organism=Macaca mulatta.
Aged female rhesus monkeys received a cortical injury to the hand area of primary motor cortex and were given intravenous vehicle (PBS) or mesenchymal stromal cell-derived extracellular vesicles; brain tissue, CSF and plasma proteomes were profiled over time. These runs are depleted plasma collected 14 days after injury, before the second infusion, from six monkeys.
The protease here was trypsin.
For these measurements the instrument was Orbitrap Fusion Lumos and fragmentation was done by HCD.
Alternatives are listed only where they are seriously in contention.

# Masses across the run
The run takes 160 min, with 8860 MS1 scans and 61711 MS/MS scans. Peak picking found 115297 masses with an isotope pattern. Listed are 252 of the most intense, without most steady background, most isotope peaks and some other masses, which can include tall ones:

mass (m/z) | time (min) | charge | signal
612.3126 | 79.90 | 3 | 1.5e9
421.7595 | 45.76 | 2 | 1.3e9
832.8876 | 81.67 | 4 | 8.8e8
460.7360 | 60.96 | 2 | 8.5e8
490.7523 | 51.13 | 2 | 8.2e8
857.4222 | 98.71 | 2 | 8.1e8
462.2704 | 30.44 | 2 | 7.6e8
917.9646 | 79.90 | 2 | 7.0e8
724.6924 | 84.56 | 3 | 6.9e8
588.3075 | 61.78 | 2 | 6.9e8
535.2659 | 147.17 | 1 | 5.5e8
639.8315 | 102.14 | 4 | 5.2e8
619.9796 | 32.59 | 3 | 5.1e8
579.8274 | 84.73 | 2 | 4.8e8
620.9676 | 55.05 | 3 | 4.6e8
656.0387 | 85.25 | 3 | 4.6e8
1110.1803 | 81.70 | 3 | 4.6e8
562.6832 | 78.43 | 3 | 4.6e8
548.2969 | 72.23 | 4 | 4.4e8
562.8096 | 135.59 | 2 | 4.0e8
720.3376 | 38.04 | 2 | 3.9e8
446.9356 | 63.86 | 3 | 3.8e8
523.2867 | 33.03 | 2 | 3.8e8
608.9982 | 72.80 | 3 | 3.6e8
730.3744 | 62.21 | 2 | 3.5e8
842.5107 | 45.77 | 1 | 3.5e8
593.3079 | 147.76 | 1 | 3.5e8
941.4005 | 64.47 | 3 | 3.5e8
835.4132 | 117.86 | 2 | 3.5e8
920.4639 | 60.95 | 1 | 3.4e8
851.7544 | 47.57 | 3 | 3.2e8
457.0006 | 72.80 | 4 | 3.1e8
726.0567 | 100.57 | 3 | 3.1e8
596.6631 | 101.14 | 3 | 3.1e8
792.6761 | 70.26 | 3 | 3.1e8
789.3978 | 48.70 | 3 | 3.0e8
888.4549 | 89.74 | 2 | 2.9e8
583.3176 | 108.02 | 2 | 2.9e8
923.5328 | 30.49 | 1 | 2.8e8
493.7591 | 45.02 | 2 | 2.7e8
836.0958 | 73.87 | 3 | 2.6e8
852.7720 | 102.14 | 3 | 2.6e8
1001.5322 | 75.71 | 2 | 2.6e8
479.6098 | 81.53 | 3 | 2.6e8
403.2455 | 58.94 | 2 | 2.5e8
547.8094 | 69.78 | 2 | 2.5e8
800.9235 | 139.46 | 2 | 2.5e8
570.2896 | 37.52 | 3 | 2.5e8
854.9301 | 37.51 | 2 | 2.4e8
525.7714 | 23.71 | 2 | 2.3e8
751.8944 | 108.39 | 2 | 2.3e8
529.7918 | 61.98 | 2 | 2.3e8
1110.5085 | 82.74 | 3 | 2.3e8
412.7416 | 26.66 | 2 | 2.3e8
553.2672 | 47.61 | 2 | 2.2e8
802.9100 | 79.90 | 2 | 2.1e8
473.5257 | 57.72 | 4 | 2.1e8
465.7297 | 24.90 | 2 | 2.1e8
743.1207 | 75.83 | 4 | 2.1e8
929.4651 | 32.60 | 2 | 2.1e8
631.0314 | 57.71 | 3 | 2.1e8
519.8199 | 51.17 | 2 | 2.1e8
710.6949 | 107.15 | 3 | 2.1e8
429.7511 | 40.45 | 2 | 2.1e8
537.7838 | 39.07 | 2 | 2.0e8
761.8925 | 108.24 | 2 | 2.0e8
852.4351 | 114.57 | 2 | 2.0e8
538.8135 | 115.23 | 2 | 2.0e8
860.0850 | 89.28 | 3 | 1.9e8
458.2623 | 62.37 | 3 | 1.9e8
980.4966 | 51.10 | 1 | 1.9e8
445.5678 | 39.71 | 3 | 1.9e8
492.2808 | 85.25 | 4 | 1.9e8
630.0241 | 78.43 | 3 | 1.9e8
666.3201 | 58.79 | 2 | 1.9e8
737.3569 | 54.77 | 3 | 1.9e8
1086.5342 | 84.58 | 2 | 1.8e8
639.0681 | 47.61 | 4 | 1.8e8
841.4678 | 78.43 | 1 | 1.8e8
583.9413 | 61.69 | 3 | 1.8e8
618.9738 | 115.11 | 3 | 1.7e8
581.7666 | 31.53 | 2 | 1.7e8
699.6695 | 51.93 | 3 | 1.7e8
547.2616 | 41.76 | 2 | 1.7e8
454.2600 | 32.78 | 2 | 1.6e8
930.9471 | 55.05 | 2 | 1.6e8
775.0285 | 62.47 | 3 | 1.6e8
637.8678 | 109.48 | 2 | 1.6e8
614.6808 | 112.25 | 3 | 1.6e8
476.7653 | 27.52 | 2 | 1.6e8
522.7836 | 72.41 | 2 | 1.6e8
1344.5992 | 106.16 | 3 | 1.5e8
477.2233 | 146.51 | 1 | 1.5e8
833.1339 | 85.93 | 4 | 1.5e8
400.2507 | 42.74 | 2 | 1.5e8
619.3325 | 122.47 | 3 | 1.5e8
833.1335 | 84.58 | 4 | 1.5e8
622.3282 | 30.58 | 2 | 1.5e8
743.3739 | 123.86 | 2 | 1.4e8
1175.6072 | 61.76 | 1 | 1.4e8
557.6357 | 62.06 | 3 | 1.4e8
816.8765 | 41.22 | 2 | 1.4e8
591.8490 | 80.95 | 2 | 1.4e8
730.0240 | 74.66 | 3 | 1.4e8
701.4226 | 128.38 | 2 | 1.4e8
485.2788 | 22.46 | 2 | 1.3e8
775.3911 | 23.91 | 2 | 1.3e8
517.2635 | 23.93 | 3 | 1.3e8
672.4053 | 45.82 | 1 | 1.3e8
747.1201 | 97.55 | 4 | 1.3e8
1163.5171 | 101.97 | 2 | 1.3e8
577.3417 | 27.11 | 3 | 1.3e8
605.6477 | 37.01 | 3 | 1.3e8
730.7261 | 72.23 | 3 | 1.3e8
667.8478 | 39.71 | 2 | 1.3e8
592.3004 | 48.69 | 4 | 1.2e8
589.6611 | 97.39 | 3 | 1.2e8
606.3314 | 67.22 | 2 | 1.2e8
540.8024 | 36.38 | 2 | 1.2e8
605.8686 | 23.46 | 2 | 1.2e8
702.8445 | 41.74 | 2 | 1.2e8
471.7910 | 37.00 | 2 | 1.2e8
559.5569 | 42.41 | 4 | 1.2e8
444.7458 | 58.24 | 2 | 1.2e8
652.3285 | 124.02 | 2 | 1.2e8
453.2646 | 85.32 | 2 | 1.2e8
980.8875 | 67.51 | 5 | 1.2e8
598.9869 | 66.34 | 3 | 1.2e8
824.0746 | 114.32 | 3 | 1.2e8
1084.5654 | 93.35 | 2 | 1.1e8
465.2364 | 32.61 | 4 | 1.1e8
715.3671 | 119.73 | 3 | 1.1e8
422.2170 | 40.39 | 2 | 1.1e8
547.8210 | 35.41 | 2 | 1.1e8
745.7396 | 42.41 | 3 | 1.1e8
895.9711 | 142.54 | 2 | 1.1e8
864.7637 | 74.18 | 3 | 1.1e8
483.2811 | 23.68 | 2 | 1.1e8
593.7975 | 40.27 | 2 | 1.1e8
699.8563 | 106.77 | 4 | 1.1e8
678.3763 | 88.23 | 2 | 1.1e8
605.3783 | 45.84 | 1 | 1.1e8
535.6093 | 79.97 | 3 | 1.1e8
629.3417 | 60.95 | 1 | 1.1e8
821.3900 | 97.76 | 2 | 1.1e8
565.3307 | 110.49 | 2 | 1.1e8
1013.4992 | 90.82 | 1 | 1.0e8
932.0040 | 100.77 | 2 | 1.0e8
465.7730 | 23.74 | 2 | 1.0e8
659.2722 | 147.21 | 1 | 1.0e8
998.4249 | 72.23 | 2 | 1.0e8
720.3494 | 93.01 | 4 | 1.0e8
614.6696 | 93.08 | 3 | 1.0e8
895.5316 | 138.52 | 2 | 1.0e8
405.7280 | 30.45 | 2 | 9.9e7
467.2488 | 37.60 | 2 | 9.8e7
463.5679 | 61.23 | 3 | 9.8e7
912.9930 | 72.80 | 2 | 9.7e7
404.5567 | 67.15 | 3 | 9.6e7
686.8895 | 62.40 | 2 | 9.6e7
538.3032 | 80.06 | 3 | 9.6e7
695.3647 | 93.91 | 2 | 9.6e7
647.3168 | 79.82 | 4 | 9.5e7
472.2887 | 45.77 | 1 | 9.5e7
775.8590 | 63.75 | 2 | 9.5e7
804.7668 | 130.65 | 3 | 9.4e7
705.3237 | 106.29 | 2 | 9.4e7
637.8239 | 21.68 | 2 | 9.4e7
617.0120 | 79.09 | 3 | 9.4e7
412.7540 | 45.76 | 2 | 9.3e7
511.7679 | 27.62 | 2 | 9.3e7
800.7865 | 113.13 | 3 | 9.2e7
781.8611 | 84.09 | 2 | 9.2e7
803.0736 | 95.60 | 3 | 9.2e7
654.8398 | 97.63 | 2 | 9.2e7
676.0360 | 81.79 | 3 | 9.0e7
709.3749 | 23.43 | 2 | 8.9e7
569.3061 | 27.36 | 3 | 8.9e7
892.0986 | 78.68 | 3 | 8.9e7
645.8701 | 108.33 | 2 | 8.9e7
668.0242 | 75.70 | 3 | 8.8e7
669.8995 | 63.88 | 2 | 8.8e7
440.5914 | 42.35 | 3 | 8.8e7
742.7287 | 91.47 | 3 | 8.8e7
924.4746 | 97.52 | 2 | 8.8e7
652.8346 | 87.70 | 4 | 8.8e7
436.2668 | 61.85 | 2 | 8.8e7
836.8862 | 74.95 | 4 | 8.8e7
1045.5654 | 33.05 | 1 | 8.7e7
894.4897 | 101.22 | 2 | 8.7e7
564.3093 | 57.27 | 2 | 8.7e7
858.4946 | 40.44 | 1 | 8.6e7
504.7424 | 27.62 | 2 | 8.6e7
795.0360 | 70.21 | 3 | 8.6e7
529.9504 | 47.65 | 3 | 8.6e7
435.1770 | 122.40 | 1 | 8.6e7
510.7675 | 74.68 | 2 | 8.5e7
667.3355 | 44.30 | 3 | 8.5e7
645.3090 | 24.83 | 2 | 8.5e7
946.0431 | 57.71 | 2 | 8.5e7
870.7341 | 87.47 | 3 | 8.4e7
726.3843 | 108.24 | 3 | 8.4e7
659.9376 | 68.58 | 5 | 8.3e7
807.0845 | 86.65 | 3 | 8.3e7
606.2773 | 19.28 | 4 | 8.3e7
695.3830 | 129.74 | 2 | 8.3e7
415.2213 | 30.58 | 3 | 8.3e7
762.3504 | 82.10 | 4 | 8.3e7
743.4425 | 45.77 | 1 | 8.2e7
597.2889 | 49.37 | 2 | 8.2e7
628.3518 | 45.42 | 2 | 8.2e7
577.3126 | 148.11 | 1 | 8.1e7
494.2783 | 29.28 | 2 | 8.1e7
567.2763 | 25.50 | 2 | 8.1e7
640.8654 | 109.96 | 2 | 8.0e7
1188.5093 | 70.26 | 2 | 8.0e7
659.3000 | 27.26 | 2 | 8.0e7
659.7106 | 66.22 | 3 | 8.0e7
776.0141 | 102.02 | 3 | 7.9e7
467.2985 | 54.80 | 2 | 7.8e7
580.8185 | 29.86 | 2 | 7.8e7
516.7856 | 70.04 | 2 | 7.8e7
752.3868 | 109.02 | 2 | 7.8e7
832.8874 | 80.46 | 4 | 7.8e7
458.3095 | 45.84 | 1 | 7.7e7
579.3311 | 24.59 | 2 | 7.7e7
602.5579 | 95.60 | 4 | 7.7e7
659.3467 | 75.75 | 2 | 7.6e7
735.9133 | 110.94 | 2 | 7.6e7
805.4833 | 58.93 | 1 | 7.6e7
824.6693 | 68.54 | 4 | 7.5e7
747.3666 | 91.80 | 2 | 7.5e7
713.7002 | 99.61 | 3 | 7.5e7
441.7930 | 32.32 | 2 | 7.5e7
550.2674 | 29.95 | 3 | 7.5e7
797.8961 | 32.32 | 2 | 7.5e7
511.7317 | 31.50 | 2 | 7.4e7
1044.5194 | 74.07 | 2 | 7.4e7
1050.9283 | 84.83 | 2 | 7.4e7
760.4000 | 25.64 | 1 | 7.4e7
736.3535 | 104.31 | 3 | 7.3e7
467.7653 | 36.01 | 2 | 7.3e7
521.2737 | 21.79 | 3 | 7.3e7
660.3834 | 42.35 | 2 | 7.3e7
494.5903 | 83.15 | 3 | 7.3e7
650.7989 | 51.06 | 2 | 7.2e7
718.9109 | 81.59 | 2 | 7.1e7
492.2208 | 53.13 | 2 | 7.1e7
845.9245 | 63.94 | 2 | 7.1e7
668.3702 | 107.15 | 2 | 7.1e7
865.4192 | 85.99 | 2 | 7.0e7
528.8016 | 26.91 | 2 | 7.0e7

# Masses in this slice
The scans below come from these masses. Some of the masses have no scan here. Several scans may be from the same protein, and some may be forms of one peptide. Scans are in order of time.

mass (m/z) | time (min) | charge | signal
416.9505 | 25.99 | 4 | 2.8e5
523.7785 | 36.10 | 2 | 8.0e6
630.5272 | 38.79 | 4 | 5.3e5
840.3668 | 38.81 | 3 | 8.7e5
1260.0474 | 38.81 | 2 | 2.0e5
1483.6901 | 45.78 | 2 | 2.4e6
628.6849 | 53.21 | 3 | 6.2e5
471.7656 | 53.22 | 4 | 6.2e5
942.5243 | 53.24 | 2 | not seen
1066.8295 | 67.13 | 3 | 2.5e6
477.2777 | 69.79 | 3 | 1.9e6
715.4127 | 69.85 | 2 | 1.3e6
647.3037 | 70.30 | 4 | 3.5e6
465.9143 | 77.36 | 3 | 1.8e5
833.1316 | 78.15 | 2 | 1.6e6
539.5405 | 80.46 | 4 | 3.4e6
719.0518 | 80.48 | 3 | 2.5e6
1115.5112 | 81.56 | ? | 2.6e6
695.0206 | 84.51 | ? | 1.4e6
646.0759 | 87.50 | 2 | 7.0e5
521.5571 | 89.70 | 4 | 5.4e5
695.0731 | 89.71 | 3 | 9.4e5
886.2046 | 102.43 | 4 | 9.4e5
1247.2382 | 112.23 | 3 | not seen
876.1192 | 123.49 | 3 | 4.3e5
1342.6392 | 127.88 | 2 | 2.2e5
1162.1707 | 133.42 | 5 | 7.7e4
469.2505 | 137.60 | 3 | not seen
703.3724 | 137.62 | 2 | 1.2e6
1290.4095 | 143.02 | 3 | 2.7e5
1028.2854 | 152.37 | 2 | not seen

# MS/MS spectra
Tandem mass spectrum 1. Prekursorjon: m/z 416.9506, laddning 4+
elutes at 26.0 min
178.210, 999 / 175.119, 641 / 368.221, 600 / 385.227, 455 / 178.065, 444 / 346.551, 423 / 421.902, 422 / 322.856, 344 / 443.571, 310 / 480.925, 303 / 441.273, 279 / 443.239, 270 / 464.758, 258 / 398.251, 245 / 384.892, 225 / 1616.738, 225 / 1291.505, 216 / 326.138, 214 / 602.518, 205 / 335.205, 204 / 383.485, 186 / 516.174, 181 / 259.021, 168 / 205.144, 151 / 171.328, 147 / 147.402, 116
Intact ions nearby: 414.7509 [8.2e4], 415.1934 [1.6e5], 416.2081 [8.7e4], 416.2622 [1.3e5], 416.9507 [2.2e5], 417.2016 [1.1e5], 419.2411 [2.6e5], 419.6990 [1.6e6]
Peptide matches: no confident match

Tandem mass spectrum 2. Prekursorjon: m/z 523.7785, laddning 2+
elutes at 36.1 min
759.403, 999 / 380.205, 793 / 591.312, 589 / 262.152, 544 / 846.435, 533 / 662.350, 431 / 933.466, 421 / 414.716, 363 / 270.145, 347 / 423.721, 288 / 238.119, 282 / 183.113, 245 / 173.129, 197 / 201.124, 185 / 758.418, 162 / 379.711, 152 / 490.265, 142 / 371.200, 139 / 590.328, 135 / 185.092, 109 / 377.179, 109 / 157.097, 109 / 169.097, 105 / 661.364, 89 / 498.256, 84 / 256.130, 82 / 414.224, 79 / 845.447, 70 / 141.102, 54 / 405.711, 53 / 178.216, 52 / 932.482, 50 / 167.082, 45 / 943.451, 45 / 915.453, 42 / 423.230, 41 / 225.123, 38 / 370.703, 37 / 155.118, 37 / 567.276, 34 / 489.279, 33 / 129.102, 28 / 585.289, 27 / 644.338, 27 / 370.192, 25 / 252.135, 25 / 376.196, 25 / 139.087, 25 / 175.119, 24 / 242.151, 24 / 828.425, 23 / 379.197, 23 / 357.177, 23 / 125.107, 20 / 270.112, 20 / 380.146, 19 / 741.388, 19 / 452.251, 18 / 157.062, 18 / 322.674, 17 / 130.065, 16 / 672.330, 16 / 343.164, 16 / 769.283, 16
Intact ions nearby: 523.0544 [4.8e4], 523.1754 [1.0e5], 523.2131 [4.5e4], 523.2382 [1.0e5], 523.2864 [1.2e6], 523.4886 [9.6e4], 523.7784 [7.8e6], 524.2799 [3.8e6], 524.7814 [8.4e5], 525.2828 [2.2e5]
Peptide matches:
  SLSPSKGENK - toss-up, 55%
  something unlisted - toss-up, 45%
Interpreted peaks:
mz,ion
759.403,y7
380.205,y7(2+)
846.435,y8
662.350,y6
414.716,y8-H2O(2+)
270.145,b3-H2O
423.721,y8(2+)
183.113,b2-H2O
173.129,a2
201.124,b2
371.200,y7-H2O(2+)
185.092,internal SP
157.097,internal SP-CO
167.082,internal SP-H2O
129.102,y1-H2O
644.338,y6-H2O
828.425,y8-H2O
741.388,y7-H2O
322.674,y6-H2O(2+)
Probably mixed in: LSSPATLNSR [z=2] - y1 175.119, y2 262.152, y3 376.196, y4 489.279, y5 590.328, y6 661.364, y7 758.418, y8 845.447, y9 932.482

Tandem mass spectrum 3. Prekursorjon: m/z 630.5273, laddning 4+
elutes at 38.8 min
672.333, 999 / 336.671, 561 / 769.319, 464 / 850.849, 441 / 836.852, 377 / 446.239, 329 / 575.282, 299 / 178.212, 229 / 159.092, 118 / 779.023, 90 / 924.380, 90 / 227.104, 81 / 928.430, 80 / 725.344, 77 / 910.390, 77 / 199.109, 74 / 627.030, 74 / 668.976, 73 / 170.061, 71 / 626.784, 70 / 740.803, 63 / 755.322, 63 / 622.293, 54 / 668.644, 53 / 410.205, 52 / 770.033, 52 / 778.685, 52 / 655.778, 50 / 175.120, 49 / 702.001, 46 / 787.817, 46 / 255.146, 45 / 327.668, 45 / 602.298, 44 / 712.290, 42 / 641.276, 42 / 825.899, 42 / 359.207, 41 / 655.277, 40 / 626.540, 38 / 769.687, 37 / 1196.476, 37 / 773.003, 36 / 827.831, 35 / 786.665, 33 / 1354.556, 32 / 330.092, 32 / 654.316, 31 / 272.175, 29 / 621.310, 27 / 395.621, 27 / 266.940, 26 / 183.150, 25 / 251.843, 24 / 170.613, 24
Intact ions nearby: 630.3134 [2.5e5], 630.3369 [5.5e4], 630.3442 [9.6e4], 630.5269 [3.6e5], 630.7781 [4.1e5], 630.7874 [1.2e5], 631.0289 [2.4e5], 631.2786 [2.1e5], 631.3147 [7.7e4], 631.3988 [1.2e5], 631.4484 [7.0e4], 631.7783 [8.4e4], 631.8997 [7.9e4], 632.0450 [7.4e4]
Peptide matches:
  VTGC(cam)NTEHHC(cam)IGGGGYFPESSPR - near certain, 99%
Interpreted peaks:
mz,ion
672.333,y6
336.671,y6(2+)
769.319,b15(2+)
850.849,b16(2+)
446.239,y4
575.282,y5
924.380,b17(2+)
227.104,internal PE
199.109,internal PE-CO
740.803,b14(2+)
410.205,y7(2+)
655.778,b11(2+) 13C
175.120,y1
255.146,y2-NH3
327.668,y6-H2O(2+)
712.290,b13(2+)
359.207,y3
655.277,b11(2+)
1196.476,b10
654.316,y6-H2O
272.175,y2

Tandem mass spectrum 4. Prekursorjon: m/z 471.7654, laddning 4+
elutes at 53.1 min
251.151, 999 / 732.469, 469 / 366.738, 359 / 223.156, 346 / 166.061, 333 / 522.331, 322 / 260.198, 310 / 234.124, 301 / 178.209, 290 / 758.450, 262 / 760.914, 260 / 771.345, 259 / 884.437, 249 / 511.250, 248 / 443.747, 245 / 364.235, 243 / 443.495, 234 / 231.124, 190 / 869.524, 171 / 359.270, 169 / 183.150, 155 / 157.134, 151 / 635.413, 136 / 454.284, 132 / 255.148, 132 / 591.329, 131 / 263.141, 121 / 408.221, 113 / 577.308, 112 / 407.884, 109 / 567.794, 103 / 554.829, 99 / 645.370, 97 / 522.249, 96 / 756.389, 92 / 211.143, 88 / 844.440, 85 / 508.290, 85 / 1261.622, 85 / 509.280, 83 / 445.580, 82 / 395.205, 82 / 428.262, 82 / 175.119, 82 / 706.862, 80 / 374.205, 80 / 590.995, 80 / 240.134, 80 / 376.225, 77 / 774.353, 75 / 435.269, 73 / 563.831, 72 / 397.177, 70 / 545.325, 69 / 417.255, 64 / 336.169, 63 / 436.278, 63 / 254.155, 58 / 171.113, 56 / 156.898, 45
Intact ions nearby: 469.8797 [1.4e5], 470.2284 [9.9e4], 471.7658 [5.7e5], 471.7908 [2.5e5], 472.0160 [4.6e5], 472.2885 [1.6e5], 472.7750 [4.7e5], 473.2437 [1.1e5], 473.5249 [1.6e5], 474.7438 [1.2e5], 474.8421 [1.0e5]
Peptide matches:
  IHIGSSYEKHPLYVLK - near certain, 99%
Interpreted peaks:
mz,ion
251.151,b2
732.469,y6
366.738,y6(2+)
223.156,a2
522.331,y4
260.198,y2
760.914,y13(2+)
443.747,y15(4+) 13C
364.235,b3
443.495,y15(4+)
869.524,y7
359.270,y3
183.150,internal PL-CO
635.413,y5
591.329,y15(3+) 13C
263.141,internal YV
577.308,b6-H2O
567.794,b10-H2O(2+)
554.829,y9-H2O(2+)
645.370,y10(2+)
211.143,internal PL
508.290,b5
395.205,internal EKH
590.995,y15(3+)
376.225,y9(3+)
435.269,y7(2+)
563.831,y9(2+)
171.113,internal IG

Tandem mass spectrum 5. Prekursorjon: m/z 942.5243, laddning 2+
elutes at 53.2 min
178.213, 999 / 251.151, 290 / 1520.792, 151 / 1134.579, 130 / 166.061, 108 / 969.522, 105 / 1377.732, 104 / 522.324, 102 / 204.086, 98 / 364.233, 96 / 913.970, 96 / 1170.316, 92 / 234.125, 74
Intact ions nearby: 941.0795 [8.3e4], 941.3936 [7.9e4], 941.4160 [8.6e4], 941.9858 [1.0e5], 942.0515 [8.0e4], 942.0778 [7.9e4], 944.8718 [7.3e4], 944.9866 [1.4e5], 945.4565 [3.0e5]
The same neutral mass as scan 4, in a different charge state and at about the same time. The peaks in common include scan 4's b2, b3 and y4.
Peptide matches:
  IHIGSSYEKHPLYVLK - toss-up, 60%
  something unlisted - toss-up, 40%
Interpreted peaks:
mz,ion
251.151,b2
1520.792,y13
1134.579,b10-H2O
522.324,y4
364.233,b3

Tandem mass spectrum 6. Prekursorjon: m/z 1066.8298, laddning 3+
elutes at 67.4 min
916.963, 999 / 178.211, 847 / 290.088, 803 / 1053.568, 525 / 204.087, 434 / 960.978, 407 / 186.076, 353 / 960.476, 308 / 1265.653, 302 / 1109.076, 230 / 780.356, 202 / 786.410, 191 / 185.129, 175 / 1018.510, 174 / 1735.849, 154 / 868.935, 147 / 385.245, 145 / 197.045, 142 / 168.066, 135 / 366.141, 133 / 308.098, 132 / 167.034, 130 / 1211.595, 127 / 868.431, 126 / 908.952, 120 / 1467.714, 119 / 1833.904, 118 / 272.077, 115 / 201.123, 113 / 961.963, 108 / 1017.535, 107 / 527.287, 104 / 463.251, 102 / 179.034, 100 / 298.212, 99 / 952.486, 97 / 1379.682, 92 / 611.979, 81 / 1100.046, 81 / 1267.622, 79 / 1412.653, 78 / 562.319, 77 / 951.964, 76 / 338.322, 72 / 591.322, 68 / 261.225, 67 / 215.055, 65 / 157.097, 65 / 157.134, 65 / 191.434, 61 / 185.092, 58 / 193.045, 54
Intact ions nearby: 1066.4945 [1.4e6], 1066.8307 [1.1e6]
Peptide matches: none found

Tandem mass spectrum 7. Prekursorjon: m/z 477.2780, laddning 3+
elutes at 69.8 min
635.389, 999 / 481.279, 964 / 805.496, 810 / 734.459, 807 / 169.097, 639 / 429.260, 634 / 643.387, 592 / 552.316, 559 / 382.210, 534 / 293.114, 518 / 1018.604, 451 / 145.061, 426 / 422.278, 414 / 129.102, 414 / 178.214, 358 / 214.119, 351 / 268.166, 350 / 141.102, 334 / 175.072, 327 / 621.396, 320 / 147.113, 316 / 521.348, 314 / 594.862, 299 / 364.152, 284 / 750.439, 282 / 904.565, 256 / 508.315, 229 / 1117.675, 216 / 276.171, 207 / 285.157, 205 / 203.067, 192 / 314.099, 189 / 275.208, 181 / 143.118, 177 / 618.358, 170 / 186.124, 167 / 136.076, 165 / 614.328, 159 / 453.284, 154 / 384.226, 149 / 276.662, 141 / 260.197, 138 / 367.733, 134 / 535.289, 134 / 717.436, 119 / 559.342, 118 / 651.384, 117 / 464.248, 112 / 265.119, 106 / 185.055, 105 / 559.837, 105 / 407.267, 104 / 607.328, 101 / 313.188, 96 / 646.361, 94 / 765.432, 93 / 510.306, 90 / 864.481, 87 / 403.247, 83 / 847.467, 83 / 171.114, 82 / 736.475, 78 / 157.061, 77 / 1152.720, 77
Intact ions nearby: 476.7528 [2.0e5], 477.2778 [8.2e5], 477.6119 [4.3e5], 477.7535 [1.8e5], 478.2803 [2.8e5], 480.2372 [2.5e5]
Peptide matches:
  GSPAVNVAVNVFKK - near certain, 99%
Interpreted peaks:
mz,ion
635.389,y5
481.279,internal PAVNV
805.496,y7
734.459,y6
169.097,internal PA
429.260,y12(3+)
643.387,y12(2+)
552.316,internal PAVNVA
382.210,internal PAVN
1018.604,y9
145.061,b2
422.278,y3
129.102,y1-H2O
214.119,a3
268.166,internal PAV
141.102,internal PA-CO
147.113,y1
521.348,y4
594.862,y11(2+)
904.565,y8
1117.675,y10
276.171,internal FK
285.157,internal AVN
275.208,y2
143.118,internal AV-CO
618.358,y5-NH3
384.226,internal AVNV
367.733,y6(2+)
717.436,y6-NH3
559.342,y10(2+)
607.328,b7-H2O
313.188,internal VNV
403.247,y7(2+)
171.114,internal AV
Probably mixed in: DSEITFIK [z=2] - b2 203.067, y2 260.197, y3 407.267, y4 508.315, y5 621.396, y6 750.439

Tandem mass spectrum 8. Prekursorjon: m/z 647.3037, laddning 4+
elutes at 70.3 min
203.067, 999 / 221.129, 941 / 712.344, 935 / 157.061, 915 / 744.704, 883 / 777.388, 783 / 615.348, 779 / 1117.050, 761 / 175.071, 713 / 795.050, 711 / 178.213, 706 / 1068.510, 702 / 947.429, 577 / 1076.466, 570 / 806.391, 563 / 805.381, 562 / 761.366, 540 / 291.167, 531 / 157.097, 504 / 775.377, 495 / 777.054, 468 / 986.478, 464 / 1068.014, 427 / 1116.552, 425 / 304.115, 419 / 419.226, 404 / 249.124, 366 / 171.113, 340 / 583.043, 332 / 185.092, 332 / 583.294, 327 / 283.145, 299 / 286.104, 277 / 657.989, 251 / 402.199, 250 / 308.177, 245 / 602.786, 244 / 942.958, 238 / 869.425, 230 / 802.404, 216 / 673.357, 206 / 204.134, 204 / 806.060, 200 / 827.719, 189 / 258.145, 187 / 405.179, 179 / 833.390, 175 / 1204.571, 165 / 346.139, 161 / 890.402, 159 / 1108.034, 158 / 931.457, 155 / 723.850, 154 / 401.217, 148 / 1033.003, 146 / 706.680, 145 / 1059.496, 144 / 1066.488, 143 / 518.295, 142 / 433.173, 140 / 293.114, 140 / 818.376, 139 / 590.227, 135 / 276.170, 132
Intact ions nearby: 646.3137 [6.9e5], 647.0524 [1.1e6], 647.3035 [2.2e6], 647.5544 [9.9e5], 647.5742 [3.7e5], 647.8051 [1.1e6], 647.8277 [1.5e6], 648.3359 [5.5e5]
Peptide matches: not identified
Several fragments fit a peptide of similar m/z: SDTFYSFKYEIKEGDC(cam)PVQSGK [z=4] - b2 203.067, y2 204.134, y3 291.167, b3 304.115, y4 419.226, y5 518.295, y6 615.348, y7 775.377, y8 890.402, y9 947.429, y10 1076.466

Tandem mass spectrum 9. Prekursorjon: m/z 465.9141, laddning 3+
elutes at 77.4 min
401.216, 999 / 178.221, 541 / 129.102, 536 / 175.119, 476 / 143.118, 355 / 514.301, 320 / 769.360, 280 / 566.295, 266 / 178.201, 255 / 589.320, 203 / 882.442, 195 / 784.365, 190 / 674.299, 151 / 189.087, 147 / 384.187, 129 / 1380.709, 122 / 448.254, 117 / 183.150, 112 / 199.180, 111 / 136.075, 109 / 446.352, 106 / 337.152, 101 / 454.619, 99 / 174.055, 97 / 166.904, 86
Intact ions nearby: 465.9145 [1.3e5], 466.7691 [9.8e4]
Peptide matches:
  DTGKYGFLLPER - very likely, 90%
Interpreted peaks:
mz,ion
401.216,y3
175.119,y1
514.301,y4
769.360,b7
882.442,b8
189.087,a2
384.187,b4-H2O
136.075,immonium Y

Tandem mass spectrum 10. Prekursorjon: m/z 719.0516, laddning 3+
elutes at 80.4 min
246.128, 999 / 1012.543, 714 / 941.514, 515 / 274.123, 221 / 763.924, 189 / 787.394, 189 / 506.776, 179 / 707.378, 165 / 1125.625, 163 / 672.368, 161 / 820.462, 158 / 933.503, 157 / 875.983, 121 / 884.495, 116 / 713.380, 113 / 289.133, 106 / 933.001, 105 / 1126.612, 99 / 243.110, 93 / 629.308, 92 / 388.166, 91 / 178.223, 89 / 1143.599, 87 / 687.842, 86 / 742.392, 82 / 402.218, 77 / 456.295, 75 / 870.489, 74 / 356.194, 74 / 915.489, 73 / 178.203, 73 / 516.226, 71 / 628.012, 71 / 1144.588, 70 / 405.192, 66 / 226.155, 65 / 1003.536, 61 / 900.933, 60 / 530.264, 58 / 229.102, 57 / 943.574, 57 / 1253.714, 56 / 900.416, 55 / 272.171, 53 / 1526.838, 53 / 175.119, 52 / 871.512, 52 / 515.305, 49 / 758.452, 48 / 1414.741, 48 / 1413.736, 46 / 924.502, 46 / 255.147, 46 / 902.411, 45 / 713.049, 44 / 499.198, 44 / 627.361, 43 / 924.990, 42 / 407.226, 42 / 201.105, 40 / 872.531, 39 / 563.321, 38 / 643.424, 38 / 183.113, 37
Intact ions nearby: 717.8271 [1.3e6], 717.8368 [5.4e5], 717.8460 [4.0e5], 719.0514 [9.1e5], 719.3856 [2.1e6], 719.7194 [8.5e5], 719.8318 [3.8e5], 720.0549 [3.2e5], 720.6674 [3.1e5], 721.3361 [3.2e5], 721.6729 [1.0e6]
Peptide matches:
  TKDLGNLQAASWRLQNPSR - very likely, 90%
Interpreted peaks:
mz,ion
1012.543,b10
941.514,b9
763.924,y13(2+)
506.776,b10(2+)
707.378,y12(2+)
713.380,prec-NH3(3+)
1143.599,y9
870.489,y7
356.194,internal NLQ
1526.838,y13
175.119,y1
1414.741,y12 13C
1413.736,y12
713.049,prec-H2O(3+)

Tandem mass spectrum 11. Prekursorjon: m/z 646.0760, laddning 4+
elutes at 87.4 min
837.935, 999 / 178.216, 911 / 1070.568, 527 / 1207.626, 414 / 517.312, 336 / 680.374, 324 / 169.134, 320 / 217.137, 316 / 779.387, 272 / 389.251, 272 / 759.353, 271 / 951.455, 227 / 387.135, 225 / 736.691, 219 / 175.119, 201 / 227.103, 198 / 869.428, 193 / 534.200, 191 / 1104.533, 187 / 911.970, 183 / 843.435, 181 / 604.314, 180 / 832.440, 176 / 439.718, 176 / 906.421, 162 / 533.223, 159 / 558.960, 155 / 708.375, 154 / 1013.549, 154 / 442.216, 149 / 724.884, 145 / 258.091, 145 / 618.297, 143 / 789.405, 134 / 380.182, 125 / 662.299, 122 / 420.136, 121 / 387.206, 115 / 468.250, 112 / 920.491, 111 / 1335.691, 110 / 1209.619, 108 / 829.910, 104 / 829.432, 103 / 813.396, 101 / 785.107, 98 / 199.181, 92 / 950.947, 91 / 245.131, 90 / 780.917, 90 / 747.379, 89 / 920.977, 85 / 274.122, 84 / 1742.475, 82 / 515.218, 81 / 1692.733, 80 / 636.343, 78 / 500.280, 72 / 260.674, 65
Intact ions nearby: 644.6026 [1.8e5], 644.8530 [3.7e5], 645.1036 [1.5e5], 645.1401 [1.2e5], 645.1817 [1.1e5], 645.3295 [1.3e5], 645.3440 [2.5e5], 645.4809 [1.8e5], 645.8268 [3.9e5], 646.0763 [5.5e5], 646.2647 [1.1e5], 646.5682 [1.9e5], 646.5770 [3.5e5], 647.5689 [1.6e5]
Peptide matches: no peptide assigned

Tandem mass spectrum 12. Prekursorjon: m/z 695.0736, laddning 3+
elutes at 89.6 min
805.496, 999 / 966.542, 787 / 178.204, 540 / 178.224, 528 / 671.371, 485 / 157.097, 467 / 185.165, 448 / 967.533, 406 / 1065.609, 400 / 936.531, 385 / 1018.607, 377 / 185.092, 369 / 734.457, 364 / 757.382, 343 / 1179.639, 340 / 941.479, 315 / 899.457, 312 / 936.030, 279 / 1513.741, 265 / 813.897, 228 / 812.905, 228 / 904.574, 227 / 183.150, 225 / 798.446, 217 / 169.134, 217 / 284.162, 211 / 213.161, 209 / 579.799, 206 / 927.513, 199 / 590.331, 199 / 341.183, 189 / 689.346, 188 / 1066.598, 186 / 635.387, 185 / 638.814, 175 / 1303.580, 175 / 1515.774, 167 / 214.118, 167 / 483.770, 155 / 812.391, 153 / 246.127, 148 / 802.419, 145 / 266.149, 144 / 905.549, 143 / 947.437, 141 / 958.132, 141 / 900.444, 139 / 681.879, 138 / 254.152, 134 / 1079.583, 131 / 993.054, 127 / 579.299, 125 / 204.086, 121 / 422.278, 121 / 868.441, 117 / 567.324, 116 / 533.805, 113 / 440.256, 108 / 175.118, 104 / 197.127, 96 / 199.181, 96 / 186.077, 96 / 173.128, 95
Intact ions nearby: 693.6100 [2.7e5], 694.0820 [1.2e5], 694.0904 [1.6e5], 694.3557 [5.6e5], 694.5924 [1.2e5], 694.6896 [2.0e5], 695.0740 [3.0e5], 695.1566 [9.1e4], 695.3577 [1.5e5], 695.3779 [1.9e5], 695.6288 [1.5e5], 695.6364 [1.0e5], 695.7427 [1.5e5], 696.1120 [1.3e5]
Relative to scan 7, the neutral mass is about 653.39 Da heavier. The peaks in common include scan 7's y3, y5, y6, y7, y8 and y9. Shifted by that mass: that scan's b2 to 798.446 (b8 here).
Peptide matches:
  VLDAVRGSPAVNVAVNVFKK - very likely, 90%
Interpreted peaks:
mz,ion
805.496,y7
966.542,b10
185.165,a2
1065.609,b11
936.531,y18(2+) 13C
1018.607,y9
734.457,y6
1179.639,b12
936.030,y18(2+)
904.574,y8
798.446,b8
213.161,b2
927.513,y18-NH3(2+)
590.331,b12(2+)
635.387,y5
483.770,b10(2+)
422.278,y3

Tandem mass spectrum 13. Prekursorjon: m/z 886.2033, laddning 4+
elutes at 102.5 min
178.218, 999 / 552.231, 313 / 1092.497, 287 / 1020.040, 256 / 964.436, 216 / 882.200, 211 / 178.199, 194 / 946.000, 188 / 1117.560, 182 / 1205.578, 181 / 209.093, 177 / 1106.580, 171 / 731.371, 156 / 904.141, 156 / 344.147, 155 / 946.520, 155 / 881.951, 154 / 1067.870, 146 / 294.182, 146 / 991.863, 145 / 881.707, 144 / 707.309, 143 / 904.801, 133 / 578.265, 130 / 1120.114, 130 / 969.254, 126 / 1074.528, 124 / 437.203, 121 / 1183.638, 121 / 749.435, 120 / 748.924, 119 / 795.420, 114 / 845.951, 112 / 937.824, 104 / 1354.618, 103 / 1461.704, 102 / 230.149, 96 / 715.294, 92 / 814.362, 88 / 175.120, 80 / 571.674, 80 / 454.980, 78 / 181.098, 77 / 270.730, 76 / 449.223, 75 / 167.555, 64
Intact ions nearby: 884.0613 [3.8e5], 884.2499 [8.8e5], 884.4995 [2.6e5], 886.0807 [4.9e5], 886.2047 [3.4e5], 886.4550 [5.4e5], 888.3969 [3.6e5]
Peptide matches: none found

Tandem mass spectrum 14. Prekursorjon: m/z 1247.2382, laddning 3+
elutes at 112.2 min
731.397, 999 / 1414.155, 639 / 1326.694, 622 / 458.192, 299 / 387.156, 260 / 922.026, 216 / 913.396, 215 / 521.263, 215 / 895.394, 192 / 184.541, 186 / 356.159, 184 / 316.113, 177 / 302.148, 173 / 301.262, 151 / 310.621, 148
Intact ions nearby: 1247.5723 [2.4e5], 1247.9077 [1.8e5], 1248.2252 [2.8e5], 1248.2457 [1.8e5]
Peptide matches:
  ADEAAAQQQPGADDQGMAHSFTWPENAALPLSESAK - toss-up, 60%
  something unlisted - toss-up, 40%
Interpreted peaks:
mz,ion
731.397,y7
1414.155,y27(2+)
1326.694,y13
458.192,b5
387.156,b4
913.396,b9
521.263,y5
895.394,b9-H2O
316.113,b3

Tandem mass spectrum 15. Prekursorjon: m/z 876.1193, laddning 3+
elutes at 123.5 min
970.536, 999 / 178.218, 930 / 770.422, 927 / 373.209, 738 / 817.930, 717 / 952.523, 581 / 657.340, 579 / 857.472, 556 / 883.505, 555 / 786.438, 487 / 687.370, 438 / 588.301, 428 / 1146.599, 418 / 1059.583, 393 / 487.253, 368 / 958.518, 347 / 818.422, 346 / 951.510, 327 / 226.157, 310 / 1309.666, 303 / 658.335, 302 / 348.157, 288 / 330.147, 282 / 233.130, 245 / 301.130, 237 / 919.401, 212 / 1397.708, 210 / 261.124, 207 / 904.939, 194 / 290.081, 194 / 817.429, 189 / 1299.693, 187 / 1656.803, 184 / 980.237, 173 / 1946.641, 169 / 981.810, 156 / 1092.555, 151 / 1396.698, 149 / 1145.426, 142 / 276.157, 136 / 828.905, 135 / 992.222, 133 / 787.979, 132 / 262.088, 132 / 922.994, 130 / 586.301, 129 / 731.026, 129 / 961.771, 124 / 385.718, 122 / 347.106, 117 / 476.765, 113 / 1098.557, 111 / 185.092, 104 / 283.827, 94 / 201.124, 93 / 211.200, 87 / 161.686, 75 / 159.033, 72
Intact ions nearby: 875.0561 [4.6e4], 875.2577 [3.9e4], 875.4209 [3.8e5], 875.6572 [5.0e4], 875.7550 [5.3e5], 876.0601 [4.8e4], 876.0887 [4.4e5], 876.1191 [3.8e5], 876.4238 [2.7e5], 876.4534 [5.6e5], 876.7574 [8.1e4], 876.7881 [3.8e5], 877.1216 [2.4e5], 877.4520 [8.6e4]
Peptide matches:
  HYTIAALLSPYSYSTTAVVTNPKE - near certain, 99%
Interpreted peaks:
mz,ion
970.536,b9
770.422,b7
373.209,y3
952.523,b9-H2O
657.340,b6
857.472,y8
883.505,b8
786.438,y7
687.370,y6
588.301,y5
1146.599,y11
1059.583,y10
487.253,y4
958.518,y9
226.157,internal PK
1309.666,y12
348.157,internal SPY
330.147,internal SPY-H2O
233.130,internal PY-CO
301.130,b2
1397.708,y13 13C
261.124,internal PY
1299.693,b12-H2O
1656.803,y15
1396.698,y13
276.157,y2
828.905,y15(2+)
586.301,b5
385.718,b7(2+)
476.765,b9-H2O(2+)
185.092,internal SP
201.124,internal LS

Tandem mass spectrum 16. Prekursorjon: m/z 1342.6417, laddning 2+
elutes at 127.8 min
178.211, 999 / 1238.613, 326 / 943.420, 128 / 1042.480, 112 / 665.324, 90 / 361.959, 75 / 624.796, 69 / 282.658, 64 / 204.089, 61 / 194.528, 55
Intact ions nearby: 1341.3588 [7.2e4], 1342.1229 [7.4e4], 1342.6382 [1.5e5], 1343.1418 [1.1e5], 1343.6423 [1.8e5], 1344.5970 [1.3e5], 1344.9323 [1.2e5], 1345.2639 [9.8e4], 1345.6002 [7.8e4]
Peptide matches:
  YGVGQC(cam)ITDNGPAIPVVYDFGDAQK - toss-up, 60%
  something unlisted - toss-up, 40%
Interpreted peaks:
mz,ion
1238.613,y11
943.420,y8
1042.480,y9
665.324,y6

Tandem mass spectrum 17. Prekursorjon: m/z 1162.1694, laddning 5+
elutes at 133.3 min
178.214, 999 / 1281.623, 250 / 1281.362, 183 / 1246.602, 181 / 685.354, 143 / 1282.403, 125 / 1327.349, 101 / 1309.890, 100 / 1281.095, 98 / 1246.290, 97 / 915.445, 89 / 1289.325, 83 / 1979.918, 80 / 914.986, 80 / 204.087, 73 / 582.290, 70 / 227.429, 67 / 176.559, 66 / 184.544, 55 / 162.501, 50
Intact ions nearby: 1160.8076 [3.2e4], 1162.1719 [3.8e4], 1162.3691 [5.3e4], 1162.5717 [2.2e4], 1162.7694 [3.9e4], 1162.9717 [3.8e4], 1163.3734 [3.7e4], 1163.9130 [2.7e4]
Peptide matches: unknown

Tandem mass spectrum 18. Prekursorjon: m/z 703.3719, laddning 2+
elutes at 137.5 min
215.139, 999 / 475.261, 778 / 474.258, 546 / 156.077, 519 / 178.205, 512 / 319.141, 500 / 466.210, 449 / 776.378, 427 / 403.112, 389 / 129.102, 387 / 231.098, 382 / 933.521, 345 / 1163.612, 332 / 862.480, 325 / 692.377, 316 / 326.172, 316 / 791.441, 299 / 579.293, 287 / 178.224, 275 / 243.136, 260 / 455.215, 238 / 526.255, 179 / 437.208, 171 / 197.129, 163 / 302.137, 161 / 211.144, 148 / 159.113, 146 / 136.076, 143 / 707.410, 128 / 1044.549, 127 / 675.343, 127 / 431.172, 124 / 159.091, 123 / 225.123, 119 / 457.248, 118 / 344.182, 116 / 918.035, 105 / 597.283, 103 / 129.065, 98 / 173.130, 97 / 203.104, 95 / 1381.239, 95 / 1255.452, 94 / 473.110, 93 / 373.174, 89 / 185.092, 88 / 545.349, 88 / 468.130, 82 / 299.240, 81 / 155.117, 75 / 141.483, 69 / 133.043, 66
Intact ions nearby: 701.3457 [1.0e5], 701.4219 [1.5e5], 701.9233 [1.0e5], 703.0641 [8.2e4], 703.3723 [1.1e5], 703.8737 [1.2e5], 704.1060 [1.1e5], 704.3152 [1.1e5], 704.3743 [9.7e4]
Peptide matches:
  EITEAAVLLFYH - near certain, 99%
Interpreted peaks:
mz,ion
215.139,a2
156.077,y1
319.141,y2
466.210,y3
231.098,internal TE
933.521,y8
1163.612,y10
862.480,y7
692.377,y5
326.172,b3-H2O
791.441,y6
579.293,y4
243.136,b2
455.215,b4-H2O
526.255,b5-H2O
302.137,internal TEA
136.076,immonium Y
1044.549,y9-H2O
225.123,b2-H2O
344.182,b3
203.104,internal TE-CO
373.174,internal TEAA

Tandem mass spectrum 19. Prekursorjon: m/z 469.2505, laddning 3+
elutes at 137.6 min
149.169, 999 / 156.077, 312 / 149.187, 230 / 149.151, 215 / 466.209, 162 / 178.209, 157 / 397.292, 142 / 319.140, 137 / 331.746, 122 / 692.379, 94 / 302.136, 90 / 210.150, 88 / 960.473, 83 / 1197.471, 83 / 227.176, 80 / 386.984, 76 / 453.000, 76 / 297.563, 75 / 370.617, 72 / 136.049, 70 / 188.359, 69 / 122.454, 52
Same neutral mass as scan 18, at another charge and at about the same time. Shared peaks include that scan's y1, y2, y3 and y5.
Peptide matches:
  EITEAAVLLFYH - very likely, 90%
Interpreted peaks:
mz,ion
156.077,y1
466.209,y3
319.140,y2
692.379,y5
302.136,internal TEA

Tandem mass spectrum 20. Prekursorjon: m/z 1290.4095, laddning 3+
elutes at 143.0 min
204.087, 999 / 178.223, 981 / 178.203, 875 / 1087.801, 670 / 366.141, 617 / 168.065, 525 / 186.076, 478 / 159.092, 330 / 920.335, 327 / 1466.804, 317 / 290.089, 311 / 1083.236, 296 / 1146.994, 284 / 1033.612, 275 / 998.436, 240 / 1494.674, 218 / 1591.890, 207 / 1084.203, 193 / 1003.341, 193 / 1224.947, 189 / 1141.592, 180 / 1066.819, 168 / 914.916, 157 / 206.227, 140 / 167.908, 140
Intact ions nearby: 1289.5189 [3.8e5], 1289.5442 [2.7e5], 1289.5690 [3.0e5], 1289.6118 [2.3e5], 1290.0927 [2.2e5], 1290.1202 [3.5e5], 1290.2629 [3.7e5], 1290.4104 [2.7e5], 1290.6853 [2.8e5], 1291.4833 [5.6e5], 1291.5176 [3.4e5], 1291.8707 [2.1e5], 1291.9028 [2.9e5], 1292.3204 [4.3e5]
Peptide matches: no peptide assigned

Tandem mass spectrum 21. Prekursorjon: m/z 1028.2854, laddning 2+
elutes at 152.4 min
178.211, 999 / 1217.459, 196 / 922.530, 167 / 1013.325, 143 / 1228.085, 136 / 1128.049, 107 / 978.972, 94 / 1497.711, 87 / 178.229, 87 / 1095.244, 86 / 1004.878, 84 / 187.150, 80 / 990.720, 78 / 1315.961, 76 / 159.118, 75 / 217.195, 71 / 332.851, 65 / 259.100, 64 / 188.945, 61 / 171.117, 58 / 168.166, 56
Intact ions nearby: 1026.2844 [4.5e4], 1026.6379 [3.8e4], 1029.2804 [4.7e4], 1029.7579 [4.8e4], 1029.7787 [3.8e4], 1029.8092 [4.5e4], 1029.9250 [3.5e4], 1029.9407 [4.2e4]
Peptide matches: not identified

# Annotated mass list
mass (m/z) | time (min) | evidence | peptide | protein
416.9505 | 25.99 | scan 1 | unlabelled | -
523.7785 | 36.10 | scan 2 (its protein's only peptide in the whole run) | SLSPSKGENK (uncertain) | MAGI3, if the peptide is right (rests on one peptide)
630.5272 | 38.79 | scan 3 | VTGC(cam)NTEHHC(cam)IGGGGYFPESSPR | Fibrinogen C-terminal domain-containing protein (G7ME81)
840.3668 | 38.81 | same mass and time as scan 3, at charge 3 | VTGC(cam)NTEHHC(cam)IGGGGYFPESSPR | Fibrinogen C-terminal domain-containing protein (G7ME81)
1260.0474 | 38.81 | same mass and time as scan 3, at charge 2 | VTGC(cam)NTEHHC(cam)IGGGGYFPESSPR | Fibrinogen C-terminal domain-containing protein (G7ME81)
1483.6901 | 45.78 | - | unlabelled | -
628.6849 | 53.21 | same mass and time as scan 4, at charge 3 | IHIGSSYEKHPLYVLK | ZC3H13
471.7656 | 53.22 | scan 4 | IHIGSSYEKHPLYVLK | ZC3H13
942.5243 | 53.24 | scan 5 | IHIGSSYEKHPLYVLK (uncertain) | ZC3H13, if the peptide is right
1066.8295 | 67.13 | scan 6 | unlabelled | -
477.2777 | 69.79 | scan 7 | GSPAVNVAVNVFKK | TTR
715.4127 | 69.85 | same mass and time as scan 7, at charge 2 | GSPAVNVAVNVFKK | TTR
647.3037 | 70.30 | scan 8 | unlabelled | -
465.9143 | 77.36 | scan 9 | DTGKYGFLLPER | ZC3H13
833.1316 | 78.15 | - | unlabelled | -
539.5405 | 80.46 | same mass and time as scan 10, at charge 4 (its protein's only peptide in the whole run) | TKDLGNLQAASWRLQNPSR | Starch-binding domain-containing protein 1 (G7MT10) (rests on one peptide)
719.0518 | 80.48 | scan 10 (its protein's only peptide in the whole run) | TKDLGNLQAASWRLQNPSR | Starch-binding domain-containing protein 1 (G7MT10) (rests on one peptide)
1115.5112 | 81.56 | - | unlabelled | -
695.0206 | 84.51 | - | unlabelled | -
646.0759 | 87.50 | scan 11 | unlabelled | -
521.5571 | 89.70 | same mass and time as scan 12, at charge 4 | VLDAVRGSPAVNVAVNVFKK | TTR
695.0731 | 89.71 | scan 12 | VLDAVRGSPAVNVAVNVFKK | TTR
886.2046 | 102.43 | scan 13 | unlabelled | -
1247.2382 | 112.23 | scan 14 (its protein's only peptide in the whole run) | ADEAAAQQQPGADDQGMAHSFTWPENAALPLSESAK (uncertain) | RTD1A, if the peptide is right (rests on one peptide)
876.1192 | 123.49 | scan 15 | HYTIAALLSPYSYSTTAVVTNPKE | TTR
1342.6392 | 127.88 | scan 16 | YGVGQC(cam)ITDNGPAIPVVYDFGDAQK (uncertain) | Fibrinogen C-terminal domain-containing protein (G7ME81), if the peptide is right
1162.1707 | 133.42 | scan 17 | unlabelled | -
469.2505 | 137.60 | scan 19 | EITEAAVLLFYH | Fibrinogen C-terminal domain-containing protein (G7ME81)
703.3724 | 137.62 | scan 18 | EITEAAVLLFYH | Fibrinogen C-terminal domain-containing protein (G7ME81)
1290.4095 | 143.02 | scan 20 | unlabelled | -
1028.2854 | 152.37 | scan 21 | unlabelled | -

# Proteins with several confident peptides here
- Scans 3, 18 and 19: 2 peptides of Fibrinogen C-terminal domain-containing protein (EGK_01516, G7ME81). These scans cover residues 256-278 and 302-313 of its 313 residues. Scan 16 may belong here too.
- Scans 4 and 9: 2 peptides of Carboxypeptidase B2 (ZC3H13, A0A5F7ZFU2). These scans cover residues 147-162 and 388-399 of its 423 residues. Scan 5 may belong here too.
- Scans 7, 12 and 15: 3 peptides of Transthyretin (TTR, A0A5F8AU90). These scans cover residues 38-57 and 126-149 of its 149 residues.